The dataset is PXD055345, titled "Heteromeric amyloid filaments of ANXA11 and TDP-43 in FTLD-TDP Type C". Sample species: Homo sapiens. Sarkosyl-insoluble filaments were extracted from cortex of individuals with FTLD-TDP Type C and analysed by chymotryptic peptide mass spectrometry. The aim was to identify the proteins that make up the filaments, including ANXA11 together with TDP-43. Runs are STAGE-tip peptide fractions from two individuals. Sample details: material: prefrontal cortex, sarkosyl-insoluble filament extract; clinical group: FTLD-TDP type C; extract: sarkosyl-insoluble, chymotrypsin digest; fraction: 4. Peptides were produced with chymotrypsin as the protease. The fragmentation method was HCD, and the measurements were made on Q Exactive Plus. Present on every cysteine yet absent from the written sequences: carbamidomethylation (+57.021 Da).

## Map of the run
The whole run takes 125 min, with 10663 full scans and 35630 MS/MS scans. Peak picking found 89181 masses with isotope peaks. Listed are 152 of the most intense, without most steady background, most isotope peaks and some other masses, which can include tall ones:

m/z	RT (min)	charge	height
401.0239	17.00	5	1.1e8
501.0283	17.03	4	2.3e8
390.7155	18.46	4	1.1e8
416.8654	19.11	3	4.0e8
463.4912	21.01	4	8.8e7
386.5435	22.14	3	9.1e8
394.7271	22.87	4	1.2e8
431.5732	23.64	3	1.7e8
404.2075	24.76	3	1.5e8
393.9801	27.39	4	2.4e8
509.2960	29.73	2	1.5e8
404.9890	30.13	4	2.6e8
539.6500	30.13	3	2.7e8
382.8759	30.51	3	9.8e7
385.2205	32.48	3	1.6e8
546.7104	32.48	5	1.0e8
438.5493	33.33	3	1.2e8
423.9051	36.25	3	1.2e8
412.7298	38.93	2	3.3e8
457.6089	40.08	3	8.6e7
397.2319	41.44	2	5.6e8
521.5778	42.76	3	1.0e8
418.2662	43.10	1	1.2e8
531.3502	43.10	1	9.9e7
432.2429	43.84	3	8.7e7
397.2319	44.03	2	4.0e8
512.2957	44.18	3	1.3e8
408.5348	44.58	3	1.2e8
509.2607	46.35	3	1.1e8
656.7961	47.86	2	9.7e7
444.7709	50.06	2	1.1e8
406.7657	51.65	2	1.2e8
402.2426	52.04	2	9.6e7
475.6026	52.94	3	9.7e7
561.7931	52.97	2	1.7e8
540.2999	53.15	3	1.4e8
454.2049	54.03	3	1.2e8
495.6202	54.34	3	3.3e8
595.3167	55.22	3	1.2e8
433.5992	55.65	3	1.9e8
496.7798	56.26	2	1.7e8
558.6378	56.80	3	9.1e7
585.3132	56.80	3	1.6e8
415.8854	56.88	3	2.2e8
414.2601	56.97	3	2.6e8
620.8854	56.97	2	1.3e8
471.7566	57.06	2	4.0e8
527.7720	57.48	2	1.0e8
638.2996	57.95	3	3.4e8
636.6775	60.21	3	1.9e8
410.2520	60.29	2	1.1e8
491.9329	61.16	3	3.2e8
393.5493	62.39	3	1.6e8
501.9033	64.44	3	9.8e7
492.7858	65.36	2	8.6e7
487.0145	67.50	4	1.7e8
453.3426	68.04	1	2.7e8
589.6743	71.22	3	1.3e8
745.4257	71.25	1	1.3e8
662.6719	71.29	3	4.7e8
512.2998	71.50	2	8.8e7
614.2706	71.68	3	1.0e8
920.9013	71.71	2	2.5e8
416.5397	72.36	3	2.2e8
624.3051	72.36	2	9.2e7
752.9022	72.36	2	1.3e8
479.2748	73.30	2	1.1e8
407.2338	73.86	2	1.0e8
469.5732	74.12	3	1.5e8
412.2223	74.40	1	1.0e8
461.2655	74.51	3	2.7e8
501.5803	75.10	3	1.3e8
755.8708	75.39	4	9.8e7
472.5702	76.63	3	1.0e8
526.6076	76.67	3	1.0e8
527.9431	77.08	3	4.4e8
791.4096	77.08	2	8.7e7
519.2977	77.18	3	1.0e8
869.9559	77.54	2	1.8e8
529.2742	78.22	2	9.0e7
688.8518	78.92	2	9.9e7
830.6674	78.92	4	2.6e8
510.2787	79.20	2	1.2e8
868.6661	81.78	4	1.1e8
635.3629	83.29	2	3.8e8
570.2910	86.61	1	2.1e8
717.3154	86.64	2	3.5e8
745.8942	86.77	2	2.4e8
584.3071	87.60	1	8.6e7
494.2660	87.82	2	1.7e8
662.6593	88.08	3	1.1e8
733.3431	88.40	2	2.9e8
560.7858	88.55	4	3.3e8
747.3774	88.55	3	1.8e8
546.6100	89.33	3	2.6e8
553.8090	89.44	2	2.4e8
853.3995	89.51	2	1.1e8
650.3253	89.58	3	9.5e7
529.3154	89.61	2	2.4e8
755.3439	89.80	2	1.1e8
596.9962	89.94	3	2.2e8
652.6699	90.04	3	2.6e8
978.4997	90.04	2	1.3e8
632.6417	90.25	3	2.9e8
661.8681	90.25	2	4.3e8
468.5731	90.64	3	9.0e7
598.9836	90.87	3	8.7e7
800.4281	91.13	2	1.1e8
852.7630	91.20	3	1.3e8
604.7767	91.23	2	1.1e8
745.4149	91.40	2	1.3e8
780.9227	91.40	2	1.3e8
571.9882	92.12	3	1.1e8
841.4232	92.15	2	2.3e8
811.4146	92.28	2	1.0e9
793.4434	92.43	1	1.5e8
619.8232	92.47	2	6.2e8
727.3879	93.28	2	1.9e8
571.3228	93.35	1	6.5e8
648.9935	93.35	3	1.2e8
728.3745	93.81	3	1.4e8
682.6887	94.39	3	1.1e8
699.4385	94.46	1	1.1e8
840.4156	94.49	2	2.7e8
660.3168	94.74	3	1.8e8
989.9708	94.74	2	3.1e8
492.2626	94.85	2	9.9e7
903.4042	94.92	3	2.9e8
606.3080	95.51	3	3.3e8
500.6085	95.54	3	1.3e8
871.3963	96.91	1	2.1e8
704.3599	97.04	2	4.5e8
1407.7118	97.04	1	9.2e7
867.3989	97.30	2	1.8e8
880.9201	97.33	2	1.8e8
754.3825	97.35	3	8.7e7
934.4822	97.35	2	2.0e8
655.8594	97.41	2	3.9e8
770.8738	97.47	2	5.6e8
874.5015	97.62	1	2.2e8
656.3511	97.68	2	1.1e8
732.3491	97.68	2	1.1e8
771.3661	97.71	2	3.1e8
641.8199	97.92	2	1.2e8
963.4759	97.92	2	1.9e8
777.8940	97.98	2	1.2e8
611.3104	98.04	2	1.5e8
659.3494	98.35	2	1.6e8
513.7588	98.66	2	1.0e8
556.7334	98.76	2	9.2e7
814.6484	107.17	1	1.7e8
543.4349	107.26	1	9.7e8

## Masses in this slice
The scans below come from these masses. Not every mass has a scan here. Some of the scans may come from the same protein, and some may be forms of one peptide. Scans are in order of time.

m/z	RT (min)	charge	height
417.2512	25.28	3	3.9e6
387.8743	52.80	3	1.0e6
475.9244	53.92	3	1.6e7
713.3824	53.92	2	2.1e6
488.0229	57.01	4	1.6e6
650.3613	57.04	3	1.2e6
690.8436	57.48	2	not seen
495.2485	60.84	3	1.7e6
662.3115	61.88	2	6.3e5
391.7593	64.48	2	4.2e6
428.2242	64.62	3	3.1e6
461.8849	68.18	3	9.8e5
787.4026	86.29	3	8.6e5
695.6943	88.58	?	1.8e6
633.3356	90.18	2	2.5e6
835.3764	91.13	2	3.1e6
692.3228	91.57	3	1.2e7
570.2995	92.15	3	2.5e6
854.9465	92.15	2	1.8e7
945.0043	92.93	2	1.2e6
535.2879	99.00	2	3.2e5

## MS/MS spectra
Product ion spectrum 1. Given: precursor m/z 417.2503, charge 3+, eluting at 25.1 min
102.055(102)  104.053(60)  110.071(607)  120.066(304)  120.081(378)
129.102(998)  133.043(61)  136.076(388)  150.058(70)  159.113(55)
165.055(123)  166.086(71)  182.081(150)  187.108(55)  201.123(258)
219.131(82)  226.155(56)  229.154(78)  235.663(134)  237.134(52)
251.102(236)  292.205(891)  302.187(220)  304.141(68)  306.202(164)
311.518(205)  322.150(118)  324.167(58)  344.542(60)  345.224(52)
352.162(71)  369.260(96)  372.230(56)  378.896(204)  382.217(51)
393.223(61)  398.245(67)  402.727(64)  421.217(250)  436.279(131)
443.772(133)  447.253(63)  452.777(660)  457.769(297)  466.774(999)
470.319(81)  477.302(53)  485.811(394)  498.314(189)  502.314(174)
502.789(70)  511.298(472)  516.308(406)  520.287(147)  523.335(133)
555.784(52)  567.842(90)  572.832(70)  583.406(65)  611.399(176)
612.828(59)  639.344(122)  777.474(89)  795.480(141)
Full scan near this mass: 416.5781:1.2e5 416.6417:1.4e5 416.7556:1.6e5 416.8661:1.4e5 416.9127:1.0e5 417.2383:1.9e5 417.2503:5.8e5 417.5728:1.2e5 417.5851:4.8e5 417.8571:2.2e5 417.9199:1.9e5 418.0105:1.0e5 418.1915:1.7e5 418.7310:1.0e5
Best candidate: AKRAALPSHVVT (prob. 99%)
Protein: Citrate synthase, mitochondrial (CS, O75390)
Peaks accounted for:
466.774,b9++
110.071,immonium H
516.308,b10++
120.066,y1
457.769,b9-H2O++
201.123,y2-H2O
421.217,int(PSHV)
498.314,b5
611.399,b6
306.202,b6++
520.287,int(PSHVV)
795.480,b8
639.344,y6
322.150,int(PSH)
102.055,y1-H2O
777.474,b8-H2O
219.131,y2
470.319,a5
304.141,int(PSH-H2O)
398.245,b8++
583.406,a6
324.167,int(SHV)

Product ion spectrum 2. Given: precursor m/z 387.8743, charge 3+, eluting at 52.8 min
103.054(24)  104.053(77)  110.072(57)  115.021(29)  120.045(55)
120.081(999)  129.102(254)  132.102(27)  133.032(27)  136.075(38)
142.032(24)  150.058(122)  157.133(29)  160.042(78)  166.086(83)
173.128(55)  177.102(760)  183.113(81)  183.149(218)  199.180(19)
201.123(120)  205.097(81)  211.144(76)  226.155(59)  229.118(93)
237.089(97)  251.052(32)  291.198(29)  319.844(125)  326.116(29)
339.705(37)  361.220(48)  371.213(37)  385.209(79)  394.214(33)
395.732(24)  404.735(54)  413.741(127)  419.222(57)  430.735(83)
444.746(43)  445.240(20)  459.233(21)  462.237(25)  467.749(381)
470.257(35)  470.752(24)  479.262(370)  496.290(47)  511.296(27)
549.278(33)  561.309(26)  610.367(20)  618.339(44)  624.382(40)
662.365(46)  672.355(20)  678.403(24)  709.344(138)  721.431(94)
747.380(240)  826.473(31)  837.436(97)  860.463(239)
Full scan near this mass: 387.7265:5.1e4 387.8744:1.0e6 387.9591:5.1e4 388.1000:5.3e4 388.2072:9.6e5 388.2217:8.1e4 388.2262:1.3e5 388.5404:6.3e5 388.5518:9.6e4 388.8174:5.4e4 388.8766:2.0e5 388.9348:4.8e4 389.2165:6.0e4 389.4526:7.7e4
Best candidate: GFPLERPKSM (prob. 99%)
Protein: Citrate synthase, mitochondrial (CS, O75390)
Peaks accounted for:
120.081,immonium F
177.102,a2
479.262,y8++
747.380,y6
860.463,y7
183.149,int(PL-CO)
319.844,y8+++
150.058,y1
237.089,y2
721.431,int(PLERPK)
430.735,y7++
205.097,b2
104.053,immonium M
211.144,int(PL)
226.155,int(PK)
496.290,int(PLER)
618.339,y5
470.257,y8-H2O++
511.296,int(ERPK)
462.237,y4
470.752,y8-NH3++

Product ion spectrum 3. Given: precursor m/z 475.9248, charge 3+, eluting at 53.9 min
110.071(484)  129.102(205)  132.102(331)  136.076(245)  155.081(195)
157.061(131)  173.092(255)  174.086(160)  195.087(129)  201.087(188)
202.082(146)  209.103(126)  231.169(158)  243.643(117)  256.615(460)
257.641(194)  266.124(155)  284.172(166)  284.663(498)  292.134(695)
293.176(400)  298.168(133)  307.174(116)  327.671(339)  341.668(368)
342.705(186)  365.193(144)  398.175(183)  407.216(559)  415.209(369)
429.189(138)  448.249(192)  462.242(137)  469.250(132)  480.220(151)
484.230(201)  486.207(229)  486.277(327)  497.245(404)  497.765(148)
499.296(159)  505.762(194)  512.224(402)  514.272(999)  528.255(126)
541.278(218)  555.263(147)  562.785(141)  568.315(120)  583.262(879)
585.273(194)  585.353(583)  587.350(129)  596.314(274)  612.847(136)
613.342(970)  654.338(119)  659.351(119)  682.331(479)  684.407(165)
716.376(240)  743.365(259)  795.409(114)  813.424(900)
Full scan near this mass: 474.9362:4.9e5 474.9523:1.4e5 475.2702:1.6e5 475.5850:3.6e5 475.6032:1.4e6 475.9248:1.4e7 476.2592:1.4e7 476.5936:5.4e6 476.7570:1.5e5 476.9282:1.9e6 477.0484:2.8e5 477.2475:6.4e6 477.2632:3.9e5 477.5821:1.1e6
Best candidate: NSGRVVPGYGHAVL (prob. 99%)
Protein: Citrate synthase, mitochondrial (CS, O75390)
Peaks accounted for:
514.272,b5
613.342,b6
813.424,y8
583.262,int(PGYGHA)
407.216,y8++
110.071,immonium H
497.245,b5-NH3
512.224,int(PGYGH)
415.209,b4
132.102,y1
486.277,a5
596.314,b6-NH3
136.076,immonium Y
716.376,y7
155.081,int(PG)
257.641,b5++
398.175,b4-NH3
174.086,a2
231.169,y2
266.124,int(GHA)
202.082,b2
365.193,int(GHAV)
562.785,b11++
429.189,int(YGHA)
612.847,y12++
298.168,b6-H2O++
195.087,int(GH)
209.103,int(HA)
659.351,y6
307.174,b6++

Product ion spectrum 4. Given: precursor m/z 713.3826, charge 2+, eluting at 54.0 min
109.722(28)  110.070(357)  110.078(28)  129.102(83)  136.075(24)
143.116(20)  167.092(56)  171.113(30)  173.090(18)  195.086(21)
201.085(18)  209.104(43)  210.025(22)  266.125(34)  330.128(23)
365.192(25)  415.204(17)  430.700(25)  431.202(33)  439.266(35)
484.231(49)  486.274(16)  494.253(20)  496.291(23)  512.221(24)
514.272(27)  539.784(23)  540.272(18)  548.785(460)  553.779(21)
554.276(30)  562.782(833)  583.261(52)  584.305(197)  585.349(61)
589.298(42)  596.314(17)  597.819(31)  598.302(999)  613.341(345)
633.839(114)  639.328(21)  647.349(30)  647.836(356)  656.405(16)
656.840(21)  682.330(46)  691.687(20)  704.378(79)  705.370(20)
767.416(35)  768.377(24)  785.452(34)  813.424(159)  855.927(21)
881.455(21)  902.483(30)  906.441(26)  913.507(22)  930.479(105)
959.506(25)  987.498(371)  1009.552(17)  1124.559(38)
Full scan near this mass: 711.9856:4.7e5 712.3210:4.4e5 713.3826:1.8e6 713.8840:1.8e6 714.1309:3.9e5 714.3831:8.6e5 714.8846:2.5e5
The same neutral mass as scan 3, in a different charge state and at about the same time. Shared peaks include scan 3's b4, b5, b6, b11++ and y8.
Best candidate: NSGRVVPGYGHAVL (prob. 99%)
Protein: Citrate synthase, mitochondrial (CS, O75390)
Peaks accounted for:
598.302,b12++
562.782,b11++
987.498,b10
110.070,immonium H
647.836,b13++
613.341,b6
813.424,y8
930.479,b9
704.378,p-H2O++
585.349,a6
167.092,int(GH-CO)
583.261,int(PGYGHA)
209.104,int(HA)
589.298,b12-H2O++
1124.559,b11
767.416,b8
439.266,y4
266.125,int(GHA)
902.483,a9
171.113,int(AV)
514.272,b5
365.192,int(GHAV)
959.506,a10
136.075,immonium Y
512.221,int(PGYGH)
496.291,y5
553.779,b11-H2O++
639.328,b13-NH3++
195.086,int(GH)
494.253,b10++
143.116,int(AV-CO)
415.204,b4
596.314,b6-NH3
486.274,a5
Likely also present: RVISSIEQKTSADGNEKKIEMVRAY [z=4] - b6 656.405, b7 785.452, y7 881.455, b8 913.507, y8 1009.552

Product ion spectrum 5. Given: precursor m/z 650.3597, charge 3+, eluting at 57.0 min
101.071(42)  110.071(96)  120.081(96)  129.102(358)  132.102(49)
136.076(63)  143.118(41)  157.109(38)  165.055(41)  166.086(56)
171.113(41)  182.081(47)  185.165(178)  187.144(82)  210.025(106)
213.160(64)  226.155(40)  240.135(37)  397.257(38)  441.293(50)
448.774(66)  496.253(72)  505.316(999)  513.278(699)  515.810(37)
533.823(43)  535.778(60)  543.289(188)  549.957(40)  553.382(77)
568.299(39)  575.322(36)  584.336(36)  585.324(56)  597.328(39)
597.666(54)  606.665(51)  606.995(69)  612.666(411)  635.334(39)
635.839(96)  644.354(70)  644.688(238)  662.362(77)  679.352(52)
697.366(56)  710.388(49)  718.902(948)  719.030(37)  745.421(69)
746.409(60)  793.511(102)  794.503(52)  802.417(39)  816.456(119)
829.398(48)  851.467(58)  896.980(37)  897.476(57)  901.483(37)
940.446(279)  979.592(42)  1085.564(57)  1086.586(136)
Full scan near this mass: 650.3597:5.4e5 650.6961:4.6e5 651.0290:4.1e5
Best candidate: RLAGDPSAGDGAAPRVRAVL (prob. 90%)
Protein: Chronophin (PDXP, Q96GD0)
Peaks accounted for:
505.316,y10++
718.902,y15++
513.278,b5
940.446,b10
644.688,p-NH3+++
793.511,y7-NH3
496.253,b5-NH3
644.354,p-H2O+++
213.160,y2-H2O
897.476,y19++ M+1
697.366,b7
679.352,b7-H2O
441.293,y8++
132.102,y1
710.388,y15-NH3++
143.118,int(AV-CO)
171.113,int(AV)
397.257,y7-NH3++
240.135,int(AAP)
896.980,y19++

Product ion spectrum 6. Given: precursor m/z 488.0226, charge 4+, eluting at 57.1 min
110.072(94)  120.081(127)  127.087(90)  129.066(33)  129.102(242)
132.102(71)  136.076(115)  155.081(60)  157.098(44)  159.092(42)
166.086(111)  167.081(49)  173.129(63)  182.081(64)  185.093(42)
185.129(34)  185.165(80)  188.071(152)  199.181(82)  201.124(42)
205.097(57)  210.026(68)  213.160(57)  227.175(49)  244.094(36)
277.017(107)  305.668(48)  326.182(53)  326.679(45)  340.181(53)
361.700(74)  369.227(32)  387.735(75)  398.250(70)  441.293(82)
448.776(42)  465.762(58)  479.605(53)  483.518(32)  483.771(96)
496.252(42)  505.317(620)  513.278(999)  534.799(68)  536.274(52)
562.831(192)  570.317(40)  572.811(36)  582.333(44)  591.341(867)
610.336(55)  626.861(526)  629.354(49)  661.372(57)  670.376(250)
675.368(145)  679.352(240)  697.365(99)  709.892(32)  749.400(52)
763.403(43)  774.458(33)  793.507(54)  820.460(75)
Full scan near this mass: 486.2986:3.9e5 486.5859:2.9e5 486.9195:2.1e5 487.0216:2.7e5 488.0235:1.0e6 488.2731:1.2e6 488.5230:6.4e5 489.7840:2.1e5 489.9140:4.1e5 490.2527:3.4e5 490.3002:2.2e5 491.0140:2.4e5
The same neutral mass as scan 5, in a different charge state and at about the same time. Shared peaks include scan 5's b5, b7, y1, y8++ and y10++.
Best candidate: RLAGDPSAGDGAAPRVRAVL (prob. 90%)
Protein: Chronophin (PDXP, Q96GD0)
Peaks accounted for:
513.278,b5
591.341,y12++
505.317,y10++
626.861,y13++
670.376,y14++
679.352,b7-H2O
562.831,y11++
697.365,b7
483.771,p-NH3++++
127.087,b2-NH3++
441.293,y8++
132.102,y1
398.250,b4
661.372,y14-H2O++
213.160,y2-H2O
610.336,b6
793.507,y7-NH3
340.181,b7-H2O++
479.605,y15+++
167.081,int(PS-H2O)
305.668,b6++
157.098,int(PS-CO)
582.333,y12-H2O++
496.252,b5-NH3
185.093,int(PS)
244.094,int(AGD)
185.129,int(LA)
129.066,int(AG)
483.518,p-H2O++++
709.892,y15-H2O++

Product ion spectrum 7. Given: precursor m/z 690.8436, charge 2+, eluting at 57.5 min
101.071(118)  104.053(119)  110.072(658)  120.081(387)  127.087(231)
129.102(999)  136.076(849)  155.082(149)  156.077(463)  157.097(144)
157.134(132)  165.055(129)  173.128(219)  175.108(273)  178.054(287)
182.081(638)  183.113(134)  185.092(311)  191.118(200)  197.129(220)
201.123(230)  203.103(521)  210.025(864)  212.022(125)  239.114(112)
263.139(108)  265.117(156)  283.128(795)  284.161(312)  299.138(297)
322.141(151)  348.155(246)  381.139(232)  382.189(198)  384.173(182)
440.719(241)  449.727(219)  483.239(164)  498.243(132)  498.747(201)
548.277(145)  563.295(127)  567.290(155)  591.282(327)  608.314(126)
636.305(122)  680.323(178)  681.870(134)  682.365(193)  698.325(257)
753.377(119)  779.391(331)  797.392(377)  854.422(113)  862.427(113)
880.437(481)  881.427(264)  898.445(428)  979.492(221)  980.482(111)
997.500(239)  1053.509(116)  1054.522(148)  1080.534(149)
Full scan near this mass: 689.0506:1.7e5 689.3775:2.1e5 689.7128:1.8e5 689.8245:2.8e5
Best candidate: MLHTNTVTVTTY (prob. 99%)
Protein: Neurobeachin (NBEA, Q8NFP9)
Peaks accounted for:
136.076,immonium Y
283.128,y2
110.072,immonium H
182.081,y1
203.103,int(TT)
880.437,b8-H2O
898.445,b8
797.392,b7
779.391,b7-H2O
185.092,int(TT-H2O)
175.108,int(TT-CO)
881.427,b8-NH3
698.325,b6
440.719,b8-H2O++
997.500,b9
201.123,int(TV)
979.492,b9-H2O
173.128,int(TV-CO)
449.727,b8++
382.189,b3
384.173,y3
680.323,b6-H2O
483.239,b4
265.117,y2-H2O
1080.534,b10-H2O
183.113,int(TV-H2O)
104.053,immonium M
239.114,int(HT)
980.482,b9-NH3

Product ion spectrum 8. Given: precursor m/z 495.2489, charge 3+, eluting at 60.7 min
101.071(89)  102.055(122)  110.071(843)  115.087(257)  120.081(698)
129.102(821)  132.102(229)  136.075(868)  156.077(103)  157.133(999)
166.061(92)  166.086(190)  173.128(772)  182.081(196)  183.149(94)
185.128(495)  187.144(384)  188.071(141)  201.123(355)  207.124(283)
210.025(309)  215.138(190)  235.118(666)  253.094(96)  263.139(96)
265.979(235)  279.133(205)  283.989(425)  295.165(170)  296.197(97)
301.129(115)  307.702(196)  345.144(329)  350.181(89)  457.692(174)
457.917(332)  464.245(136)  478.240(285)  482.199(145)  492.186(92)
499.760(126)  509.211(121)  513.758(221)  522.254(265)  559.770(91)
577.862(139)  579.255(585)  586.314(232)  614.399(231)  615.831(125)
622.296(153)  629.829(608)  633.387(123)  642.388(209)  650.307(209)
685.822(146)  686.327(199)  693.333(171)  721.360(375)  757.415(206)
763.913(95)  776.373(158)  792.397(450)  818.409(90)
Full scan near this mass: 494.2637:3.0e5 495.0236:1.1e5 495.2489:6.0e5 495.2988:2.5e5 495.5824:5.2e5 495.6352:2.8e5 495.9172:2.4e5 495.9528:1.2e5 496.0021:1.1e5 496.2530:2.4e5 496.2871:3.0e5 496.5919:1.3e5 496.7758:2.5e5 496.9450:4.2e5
Best candidate: LAAGQHDLVPHYY (prob. 98%)
Protein: Chronophin (PDXP, Q96GD0) (or a close relative)
Peaks accounted for:
157.133,a2
136.075,immonium Y
110.071,immonium H
579.255,y4
185.128,b2
345.144,y2
522.254,y8++
650.307,y11++
686.327,y12++ M+1
182.081,y1
693.333,b7
685.822,y12++
482.199,y3
101.071,immonium Q

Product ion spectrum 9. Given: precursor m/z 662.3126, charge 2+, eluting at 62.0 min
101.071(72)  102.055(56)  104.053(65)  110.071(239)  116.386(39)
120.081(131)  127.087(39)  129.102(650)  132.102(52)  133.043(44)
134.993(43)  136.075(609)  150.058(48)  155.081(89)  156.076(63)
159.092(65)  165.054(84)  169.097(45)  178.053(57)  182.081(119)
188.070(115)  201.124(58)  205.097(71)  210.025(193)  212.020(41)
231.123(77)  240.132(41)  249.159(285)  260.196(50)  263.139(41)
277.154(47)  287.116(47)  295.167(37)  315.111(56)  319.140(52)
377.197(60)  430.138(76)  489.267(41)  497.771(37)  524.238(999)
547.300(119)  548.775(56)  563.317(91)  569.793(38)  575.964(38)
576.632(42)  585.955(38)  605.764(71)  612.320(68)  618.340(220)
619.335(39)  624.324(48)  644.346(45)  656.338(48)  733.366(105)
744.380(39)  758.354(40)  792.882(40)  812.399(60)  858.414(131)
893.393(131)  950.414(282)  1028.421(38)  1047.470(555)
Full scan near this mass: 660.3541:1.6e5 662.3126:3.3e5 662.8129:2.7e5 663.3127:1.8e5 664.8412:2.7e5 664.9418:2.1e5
Best candidate: IYPGCDAGIRAM (prob. 99%)
Protein: Neurobeachin (NBEA, Q8NFP9)
Peaks accounted for:
524.238,y10++
136.075,immonium Y
1047.470,y10
249.159,a2
950.414,y9
618.340,y6
893.393,y8
547.300,y5
733.366,y7
155.081,int(PG)
430.138,int(PGCD)
605.764,y11++
104.053,immonium M
377.197,y3
315.111,int(PGC)
150.058,y1
277.154,b2
133.043,immonium C(cam)
127.087,int(PG-CO)

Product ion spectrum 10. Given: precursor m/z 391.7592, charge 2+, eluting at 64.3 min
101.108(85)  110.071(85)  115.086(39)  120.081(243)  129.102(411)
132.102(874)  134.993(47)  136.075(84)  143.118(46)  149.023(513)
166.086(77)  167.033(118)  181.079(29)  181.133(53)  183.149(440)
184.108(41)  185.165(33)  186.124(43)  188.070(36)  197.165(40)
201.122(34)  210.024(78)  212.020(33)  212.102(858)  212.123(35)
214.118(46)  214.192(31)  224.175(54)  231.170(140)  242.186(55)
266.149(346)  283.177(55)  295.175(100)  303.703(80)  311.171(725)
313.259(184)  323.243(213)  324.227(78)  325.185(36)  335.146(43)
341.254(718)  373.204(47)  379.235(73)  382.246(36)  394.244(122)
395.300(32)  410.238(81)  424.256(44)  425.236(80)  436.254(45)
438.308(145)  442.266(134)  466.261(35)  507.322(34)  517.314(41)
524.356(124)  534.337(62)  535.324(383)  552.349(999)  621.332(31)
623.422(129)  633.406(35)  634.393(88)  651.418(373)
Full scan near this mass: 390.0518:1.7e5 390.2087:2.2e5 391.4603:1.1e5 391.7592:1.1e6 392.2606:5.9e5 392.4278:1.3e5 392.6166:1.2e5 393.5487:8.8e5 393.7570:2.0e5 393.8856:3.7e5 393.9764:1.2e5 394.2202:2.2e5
Best candidate: KIVPNVL (prob. 99%)
Protein: Citrate synthase, mitochondrial (CS, O75390)
Peaks accounted for:
552.349,b5
132.102,y1
212.102,int(PN)
311.171,int(VPN)
341.254,b3
535.324,b5-NH3
651.418,b6
323.243,b3-H2O
313.259,a3
438.308,b4
231.170,y2
442.266,y4
623.422,a6
524.356,a5
634.393,b6-NH3
101.108,a1
410.238,int(VPNV)
425.236,y4-NH3
324.227,b3-NH3
534.337,b5-H2O
242.186,b2
224.175,b2-H2O
214.118,int(NV)
424.256,y4-H2O
186.124,int(NV-CO)
184.108,int(PN-CO)
633.406,b6-H2O
214.192,a2

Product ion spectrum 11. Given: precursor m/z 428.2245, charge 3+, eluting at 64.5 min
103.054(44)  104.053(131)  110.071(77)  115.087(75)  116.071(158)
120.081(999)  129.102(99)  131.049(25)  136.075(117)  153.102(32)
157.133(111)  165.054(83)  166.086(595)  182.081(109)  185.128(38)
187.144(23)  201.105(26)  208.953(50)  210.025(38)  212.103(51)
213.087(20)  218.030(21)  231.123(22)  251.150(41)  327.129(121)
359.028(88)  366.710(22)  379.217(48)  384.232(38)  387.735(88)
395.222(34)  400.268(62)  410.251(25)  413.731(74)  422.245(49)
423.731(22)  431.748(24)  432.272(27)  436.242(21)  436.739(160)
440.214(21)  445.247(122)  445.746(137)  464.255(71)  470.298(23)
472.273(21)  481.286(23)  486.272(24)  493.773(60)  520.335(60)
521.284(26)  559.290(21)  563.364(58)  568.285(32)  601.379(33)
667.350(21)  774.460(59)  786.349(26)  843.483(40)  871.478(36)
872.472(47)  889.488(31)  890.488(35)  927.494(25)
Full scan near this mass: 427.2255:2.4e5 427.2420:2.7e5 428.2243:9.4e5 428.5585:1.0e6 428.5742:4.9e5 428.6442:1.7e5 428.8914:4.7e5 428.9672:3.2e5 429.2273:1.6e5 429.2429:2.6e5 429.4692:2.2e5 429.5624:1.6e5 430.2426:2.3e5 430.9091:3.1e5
Best candidate: ALKHLPNDPMF (prob. 99%)
Protein: Citrate synthase, mitochondrial (CS, O75390)
Peaks accounted for:
120.081,immonium F
166.086,y1
445.746,b8++ M+1
104.053,immonium M
445.247,b8++
327.129,int(PND)
157.133,a2
387.735,b7++
110.071,immonium H
493.773,b9++
774.460,b7
563.364,b5
212.103,int(PN)
379.217,b7-NH3++
251.150,int(HL)
185.128,b2
871.478,b8-H2O
889.488,b8
432.272,b4-H2O
559.290,b10++
436.242,b8-H2O++
440.214,int(LPND)
213.087,int(DP)

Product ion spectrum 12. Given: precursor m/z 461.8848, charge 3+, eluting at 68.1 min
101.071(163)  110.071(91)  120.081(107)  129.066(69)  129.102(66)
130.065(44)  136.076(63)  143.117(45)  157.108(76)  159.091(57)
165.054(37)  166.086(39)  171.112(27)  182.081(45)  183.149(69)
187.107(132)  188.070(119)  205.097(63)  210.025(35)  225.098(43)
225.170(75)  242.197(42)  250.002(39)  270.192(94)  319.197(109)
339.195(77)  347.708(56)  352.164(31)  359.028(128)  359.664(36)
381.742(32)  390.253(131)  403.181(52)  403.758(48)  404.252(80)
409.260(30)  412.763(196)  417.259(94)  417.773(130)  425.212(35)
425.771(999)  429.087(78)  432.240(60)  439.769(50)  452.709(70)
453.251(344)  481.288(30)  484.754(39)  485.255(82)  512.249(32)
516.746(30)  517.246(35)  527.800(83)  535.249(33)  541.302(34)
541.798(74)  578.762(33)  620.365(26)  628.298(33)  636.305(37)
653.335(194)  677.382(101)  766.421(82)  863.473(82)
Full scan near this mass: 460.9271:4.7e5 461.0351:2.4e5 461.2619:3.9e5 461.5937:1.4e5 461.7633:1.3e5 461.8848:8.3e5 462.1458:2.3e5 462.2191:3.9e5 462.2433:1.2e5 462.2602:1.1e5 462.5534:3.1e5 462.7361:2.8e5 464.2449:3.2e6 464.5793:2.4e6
Best candidate: GAVSHSQLHDFW (prob. 90%)
Protein: Neurobeachin (NBEA, Q8NFP9)
Peaks accounted for:
101.071,a2
120.081,immonium F
110.071,immonium H
129.066,b2
205.097,y1
159.091,immonium W
517.246,b10++ M+1
535.249,y8++
578.762,y9++
628.298,y10++
352.164,y2
516.746,b10++

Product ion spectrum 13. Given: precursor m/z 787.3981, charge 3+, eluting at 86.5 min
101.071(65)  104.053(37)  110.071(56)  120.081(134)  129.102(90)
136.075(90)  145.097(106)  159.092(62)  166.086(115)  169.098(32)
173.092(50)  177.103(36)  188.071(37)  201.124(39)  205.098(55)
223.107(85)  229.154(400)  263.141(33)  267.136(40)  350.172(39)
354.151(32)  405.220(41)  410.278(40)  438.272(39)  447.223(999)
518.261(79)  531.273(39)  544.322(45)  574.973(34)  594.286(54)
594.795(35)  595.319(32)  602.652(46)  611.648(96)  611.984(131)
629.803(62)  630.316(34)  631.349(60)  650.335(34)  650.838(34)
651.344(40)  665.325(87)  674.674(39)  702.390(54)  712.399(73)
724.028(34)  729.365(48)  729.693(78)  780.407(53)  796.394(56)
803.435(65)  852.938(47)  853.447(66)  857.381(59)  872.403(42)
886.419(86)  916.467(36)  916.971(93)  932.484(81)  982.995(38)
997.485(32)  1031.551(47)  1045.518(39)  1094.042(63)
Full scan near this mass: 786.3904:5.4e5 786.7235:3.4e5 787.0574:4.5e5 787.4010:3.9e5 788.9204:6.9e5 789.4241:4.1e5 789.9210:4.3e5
Best candidate: SDGSRTPGTGSLAAAVETASGRQAL (prob. 90%)
Protein: Chronophin (PDXP, Q96GD0)
Peaks accounted for:
665.325,b15++
932.484,y9
101.071,immonium Q
803.435,y8
629.803,b14++
631.349,y6
594.286,b13++
702.390,y7
1031.551,y10
544.322,y5

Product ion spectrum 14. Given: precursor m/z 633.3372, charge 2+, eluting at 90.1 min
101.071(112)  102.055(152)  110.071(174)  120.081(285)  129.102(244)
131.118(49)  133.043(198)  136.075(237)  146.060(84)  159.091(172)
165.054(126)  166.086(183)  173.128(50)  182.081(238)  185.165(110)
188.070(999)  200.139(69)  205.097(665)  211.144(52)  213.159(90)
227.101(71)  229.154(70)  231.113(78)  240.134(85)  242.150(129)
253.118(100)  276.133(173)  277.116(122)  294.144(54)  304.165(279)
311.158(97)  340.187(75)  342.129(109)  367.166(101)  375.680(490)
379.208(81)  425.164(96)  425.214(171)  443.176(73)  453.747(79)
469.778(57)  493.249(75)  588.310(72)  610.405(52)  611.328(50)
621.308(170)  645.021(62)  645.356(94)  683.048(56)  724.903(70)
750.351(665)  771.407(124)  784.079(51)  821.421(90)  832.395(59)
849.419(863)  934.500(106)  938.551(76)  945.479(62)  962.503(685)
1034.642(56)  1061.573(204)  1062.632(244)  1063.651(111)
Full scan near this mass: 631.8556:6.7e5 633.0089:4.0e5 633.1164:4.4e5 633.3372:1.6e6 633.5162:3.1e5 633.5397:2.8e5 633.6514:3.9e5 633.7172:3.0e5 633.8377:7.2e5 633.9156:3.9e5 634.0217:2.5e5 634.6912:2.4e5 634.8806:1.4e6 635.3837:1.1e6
Best candidate: HGLANQEVLVW (prob. 99%)
Protein: Citrate synthase, mitochondrial (CS, O75390)
Peaks accounted for:
849.419,b8
962.503,b9
750.351,b7
205.097,y1
375.680,b7++
304.165,y2
1061.573,b10
110.071,immonium H
159.091,immonium W
425.214,b8++
621.308,b6
102.055,immonium E
242.150,int(GLA)
101.071,immonium Q
185.165,int(VL-CO)
367.166,b7-NH3++
311.158,b6++
645.356,y5
213.159,int(VL)
821.421,a8
379.208,b4
493.249,b5
945.479,b9-NH3
832.395,b8-NH3

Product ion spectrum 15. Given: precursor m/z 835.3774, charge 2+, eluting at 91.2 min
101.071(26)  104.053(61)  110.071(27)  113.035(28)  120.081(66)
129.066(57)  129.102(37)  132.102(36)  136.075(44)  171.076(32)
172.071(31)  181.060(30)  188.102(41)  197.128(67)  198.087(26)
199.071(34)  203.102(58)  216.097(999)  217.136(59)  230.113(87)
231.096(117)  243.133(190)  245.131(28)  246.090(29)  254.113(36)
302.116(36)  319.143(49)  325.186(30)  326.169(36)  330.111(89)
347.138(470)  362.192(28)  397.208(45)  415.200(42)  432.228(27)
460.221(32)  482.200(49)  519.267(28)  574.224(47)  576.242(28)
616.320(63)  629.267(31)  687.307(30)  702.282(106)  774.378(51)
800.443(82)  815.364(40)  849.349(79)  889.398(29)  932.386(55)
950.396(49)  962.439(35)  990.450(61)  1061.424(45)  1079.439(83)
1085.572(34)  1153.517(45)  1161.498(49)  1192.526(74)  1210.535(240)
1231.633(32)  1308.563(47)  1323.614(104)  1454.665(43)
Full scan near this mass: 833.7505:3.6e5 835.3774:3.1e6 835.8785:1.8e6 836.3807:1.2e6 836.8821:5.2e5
Best candidate: TNMLGYTDHQFTEL (prob. 99%)
Protein: Citrate synthase, mitochondrial (CS, O75390)
Peaks accounted for:
216.097,b2
347.138,b3
1210.535,y10
243.133,y2-H2O
231.096,int(TE)
1323.614,y11
330.111,b3-NH3
1192.526,y10-H2O
120.081,immonium F
104.053,immonium M
990.450,y8
217.136,int(ML-CO)
203.102,int(TE-CO)
774.378,y6
482.200,int(TDHQ)
1161.498,b10
319.143,a3
1308.563,b11
1153.517,y9
136.075,immonium Y
1454.665,y12
188.102,a2
132.102,y1
199.071,b2-NH3
460.221,b4
889.398,y7
246.090,int(NM)
362.192,y3
245.131,int(ML)
110.071,immonium H
432.228,a4
101.071,immonium Q
198.087,b2-H2O

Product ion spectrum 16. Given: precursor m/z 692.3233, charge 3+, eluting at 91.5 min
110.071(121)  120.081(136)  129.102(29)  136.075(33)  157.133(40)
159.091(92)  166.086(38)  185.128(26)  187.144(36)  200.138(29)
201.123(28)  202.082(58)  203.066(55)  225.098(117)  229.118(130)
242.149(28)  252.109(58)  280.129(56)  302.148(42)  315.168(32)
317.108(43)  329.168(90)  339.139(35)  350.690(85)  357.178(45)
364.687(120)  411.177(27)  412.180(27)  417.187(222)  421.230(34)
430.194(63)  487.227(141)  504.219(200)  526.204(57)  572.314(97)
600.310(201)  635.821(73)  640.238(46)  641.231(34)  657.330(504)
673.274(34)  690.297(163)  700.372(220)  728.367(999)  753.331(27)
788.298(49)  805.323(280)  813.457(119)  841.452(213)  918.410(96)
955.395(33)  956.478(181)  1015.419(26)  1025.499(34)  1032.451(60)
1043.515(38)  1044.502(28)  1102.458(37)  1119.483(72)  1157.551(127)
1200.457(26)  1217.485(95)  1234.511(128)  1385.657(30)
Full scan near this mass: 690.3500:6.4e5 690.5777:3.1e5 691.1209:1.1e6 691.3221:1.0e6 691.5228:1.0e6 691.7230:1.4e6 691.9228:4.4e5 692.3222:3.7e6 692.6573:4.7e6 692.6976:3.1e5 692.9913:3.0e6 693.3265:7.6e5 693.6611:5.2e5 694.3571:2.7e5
Best candidate: REGSGIGAIDSNLDWSHNF (prob. 99%)
Protein: Citrate synthase, mitochondrial (CS, O75390)
Peaks accounted for:
728.367,b8
657.330,b7
805.323,y6
417.187,y3
700.372,a8
841.452,b9
600.310,b6
504.219,y4
956.478,b10
690.297,y5
487.227,b5
120.081,immonium F
229.118,int(ID)
1234.511,y10
1157.551,b12
110.071,immonium H
364.687,b8++
813.457,a9
225.098,int(SH)
572.314,a6
918.410,y7
1217.485,y10-NH3
159.091,immonium W
329.168,b7++
635.821,b13++
1119.483,y9
430.194,int(IDSN)
1032.451,y8
252.109,int(HN)
202.082,int(SN)
526.204,int(DWSH)
280.129,y2
203.066,int(DS)
788.298,y6-NH3
357.178,int(GAID)
317.108,int(DSN)
157.133,int(AI-CO)
1043.515,b11
166.086,y1
1102.458,y9-NH3
339.139,int(SHN)
673.274,y5-NH3
1025.499,b11-H2O
421.230,b9++
315.168,int(SNL)
1385.657,b14
201.123,int(ID-CO)
242.149,int(IGA)
411.177,int(WSH)
1015.419,y8-NH3
185.128,int(AI)

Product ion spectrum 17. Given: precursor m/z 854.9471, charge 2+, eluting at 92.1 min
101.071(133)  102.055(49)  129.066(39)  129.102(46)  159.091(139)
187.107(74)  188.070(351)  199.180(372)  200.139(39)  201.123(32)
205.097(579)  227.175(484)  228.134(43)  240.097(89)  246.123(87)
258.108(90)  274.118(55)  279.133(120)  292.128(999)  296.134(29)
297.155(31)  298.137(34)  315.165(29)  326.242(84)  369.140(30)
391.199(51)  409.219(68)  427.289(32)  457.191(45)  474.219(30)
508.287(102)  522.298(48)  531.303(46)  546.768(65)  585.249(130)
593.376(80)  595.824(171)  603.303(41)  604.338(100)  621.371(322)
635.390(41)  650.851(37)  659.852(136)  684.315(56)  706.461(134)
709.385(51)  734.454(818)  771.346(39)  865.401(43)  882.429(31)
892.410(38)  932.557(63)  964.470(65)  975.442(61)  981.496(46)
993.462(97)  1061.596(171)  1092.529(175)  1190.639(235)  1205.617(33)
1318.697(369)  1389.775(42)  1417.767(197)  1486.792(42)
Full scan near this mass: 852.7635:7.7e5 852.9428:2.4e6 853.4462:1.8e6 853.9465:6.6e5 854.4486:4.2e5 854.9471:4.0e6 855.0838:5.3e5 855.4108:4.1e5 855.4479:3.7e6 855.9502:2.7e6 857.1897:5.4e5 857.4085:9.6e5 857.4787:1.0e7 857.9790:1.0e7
Best candidate: LLVTGHIPTEEQVSW (prob. 99%)
Protein: Citrate synthase, mitochondrial (CS, O75390)
Peaks accounted for:
292.128,y2
734.454,b7
205.097,y1
227.175,b2
199.180,a2
1318.697,b12
621.371,b6
1190.639,b11
1417.767,b13
595.824,b11++
1061.596,b10
159.091,immonium W
659.852,b12++
706.461,a7
101.071,immonium Q
585.249,int(PTEEQ)
258.108,int(EQ)
240.097,int(EQ-H2O)
326.242,b3
593.376,a6
187.107,int(VS)
409.219,int(TGHI)
932.557,b9
975.442,y8
684.315,int(PTEEQV)
274.118,y2-H2O
391.199,y3
709.385,b13++
102.055,immonium E
522.298,b10-H2O++
531.303,b10++
457.191,int(PTEE)
228.134,int(QV)
1486.792,b14-H2O
1389.775,a13
200.139,int(QV-CO)
650.851,b12-H2O++
201.123,int(VT)
427.289,b4
297.155,int(QVS-H2O)
296.134,int(TGH)
315.165,int(QVS)

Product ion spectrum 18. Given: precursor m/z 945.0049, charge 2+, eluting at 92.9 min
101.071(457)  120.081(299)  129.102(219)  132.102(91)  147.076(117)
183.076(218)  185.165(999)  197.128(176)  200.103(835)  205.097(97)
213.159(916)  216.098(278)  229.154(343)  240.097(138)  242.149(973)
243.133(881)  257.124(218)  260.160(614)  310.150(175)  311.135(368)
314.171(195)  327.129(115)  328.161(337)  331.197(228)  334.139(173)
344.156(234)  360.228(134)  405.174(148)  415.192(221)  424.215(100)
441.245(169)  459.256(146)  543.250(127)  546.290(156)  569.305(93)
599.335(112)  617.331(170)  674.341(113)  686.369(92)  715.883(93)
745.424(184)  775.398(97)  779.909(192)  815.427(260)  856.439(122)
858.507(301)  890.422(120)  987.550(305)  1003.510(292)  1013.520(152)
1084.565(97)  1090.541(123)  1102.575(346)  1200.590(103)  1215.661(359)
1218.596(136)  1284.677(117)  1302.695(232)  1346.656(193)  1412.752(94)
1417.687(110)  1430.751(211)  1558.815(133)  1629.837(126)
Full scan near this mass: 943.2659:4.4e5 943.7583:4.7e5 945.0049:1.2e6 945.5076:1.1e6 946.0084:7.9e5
Best candidate: IVFGEAKIEDLSQQAQL (prob. 99%)
Protein: Nascent polypeptide-associated complex subunit alpha (NACA, Q13765)
Peaks accounted for:
185.165,a2
242.149,y2-H2O
213.159,b2
243.133,y2-NH3
200.103,int(QA)
260.160,y2
101.071,immonium Q
1215.661,b11
1102.575,b10
328.161,int(QQA)
987.550,b9
858.507,b8
120.081,immonium F
216.098,int(SQ)
815.427,b15++
344.156,int(SQQ)
1302.695,b12
331.197,y3
415.192,int(SQQA)
257.124,int(QQ)
1430.751,b13
314.171,y3-NH3
779.909,b14++
745.424,b7
334.139,int(FGE)
617.331,b6
441.245,y4-H2O
546.290,b5
405.174,int(FGEA)
459.256,y4
360.228,b3
1558.815,b14
1629.837,b15
1284.677,b12-H2O
674.341,y6
599.335,b11-H2O++
205.097,int(FG)
1084.565,b10-H2O
1412.752,b13-H2O
715.883,b13++
132.102,y1

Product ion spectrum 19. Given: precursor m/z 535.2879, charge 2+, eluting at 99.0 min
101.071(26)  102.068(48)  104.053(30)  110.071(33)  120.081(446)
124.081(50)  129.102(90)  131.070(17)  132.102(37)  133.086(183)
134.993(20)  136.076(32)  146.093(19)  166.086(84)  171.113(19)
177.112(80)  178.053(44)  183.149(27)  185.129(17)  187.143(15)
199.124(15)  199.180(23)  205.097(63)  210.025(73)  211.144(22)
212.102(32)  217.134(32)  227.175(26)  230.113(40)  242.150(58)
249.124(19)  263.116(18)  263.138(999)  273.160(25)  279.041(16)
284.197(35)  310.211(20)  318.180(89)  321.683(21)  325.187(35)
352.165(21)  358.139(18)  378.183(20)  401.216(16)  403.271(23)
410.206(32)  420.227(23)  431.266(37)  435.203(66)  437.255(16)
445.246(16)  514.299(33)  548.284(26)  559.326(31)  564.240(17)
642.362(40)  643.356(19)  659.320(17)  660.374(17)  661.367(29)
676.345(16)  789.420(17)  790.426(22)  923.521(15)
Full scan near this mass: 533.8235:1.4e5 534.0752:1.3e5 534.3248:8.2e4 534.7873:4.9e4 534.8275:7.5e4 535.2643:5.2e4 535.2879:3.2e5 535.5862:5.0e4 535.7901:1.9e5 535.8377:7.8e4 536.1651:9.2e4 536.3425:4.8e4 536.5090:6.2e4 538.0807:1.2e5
Best candidate: FGLLQTFPF (prob. 99%)
Protein: Protein TEX261 (TEX261, Q6UWH6)
Peaks accounted for:
263.138,y2
120.081,immonium F
318.180,b3
166.086,y1
205.097,b2
242.150,int(LQ)
642.362,b6-H2O
230.113,int(QT)
431.266,b4
284.197,int(GLL)
212.102,int(QT-H2O)
410.206,y3
559.326,b5
227.175,int(LL)
101.071,immonium Q
199.180,int(LL-CO)
403.271,a4
249.124,int(TF)
171.113,int(GL)
660.374,b6
789.420,b7-H2O

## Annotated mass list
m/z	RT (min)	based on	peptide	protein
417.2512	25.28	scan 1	AKRAALPSHVVT	CS
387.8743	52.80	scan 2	GFPLERPKSM	CS
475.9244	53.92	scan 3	NSGRVVPGYGHAVL	CS
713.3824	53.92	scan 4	NSGRVVPGYGHAVL	CS
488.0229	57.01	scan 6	RLAGDPSAGDGAAPRVRAVL	PDXP
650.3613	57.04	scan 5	RLAGDPSAGDGAAPRVRAVL	PDXP
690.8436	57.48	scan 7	MLHTNTVTVTTY	NBEA
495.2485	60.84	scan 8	LAAGQHDLVPHYY	PDXP (or a close relative)
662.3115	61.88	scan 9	IYPGCDAGIRAM	NBEA
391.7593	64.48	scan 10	KIVPNVL	CS
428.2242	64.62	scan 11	ALKHLPNDPMF	CS
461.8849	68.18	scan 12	GAVSHSQLHDFW	NBEA
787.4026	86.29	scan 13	SDGSRTPGTGSLAAAVETASGRQAL	PDXP
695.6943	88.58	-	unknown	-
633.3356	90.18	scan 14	HGLANQEVLVW	CS
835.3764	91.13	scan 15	TNMLGYTDHQFTEL	CS
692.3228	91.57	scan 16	REGSGIGAIDSNLDWSHNF	CS
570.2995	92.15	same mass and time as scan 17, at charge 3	LLVTGHIPTEEQVSW	CS
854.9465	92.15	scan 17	LLVTGHIPTEEQVSW	CS
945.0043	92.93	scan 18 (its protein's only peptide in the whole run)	IVFGEAKIEDLSQQAQL	NACA (rests on one peptide)
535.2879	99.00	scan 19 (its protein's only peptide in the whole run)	FGLLQTFPF	TEX261 (rests on one peptide)

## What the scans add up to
- Scans 1, 2, 3, 4, 10, 11, 14, 15, 16 and 17: 9 peptides of Citrate synthase, mitochondrial (CS, O75390). These scans cover residues 122-136, 142-153, 222-254, 301-311, 337-350, 364-374, 382-388 and 443-452 of its 466 residues.
- Scans 5, 6, 8 and 13: 3 peptides of Chronophin (PDXP, Q96GD0). These scans cover residues 128-147, 185-209 and 271-283 of its 296 residues. 1 of the peptides could also come from a close relative.
- Scans 7, 9 and 12: 3 peptides of Neurobeachin (NBEA, Q8NFP9). These scans cover residues 799-810, 2055-2066 and 2899-2910 of its 2946 residues.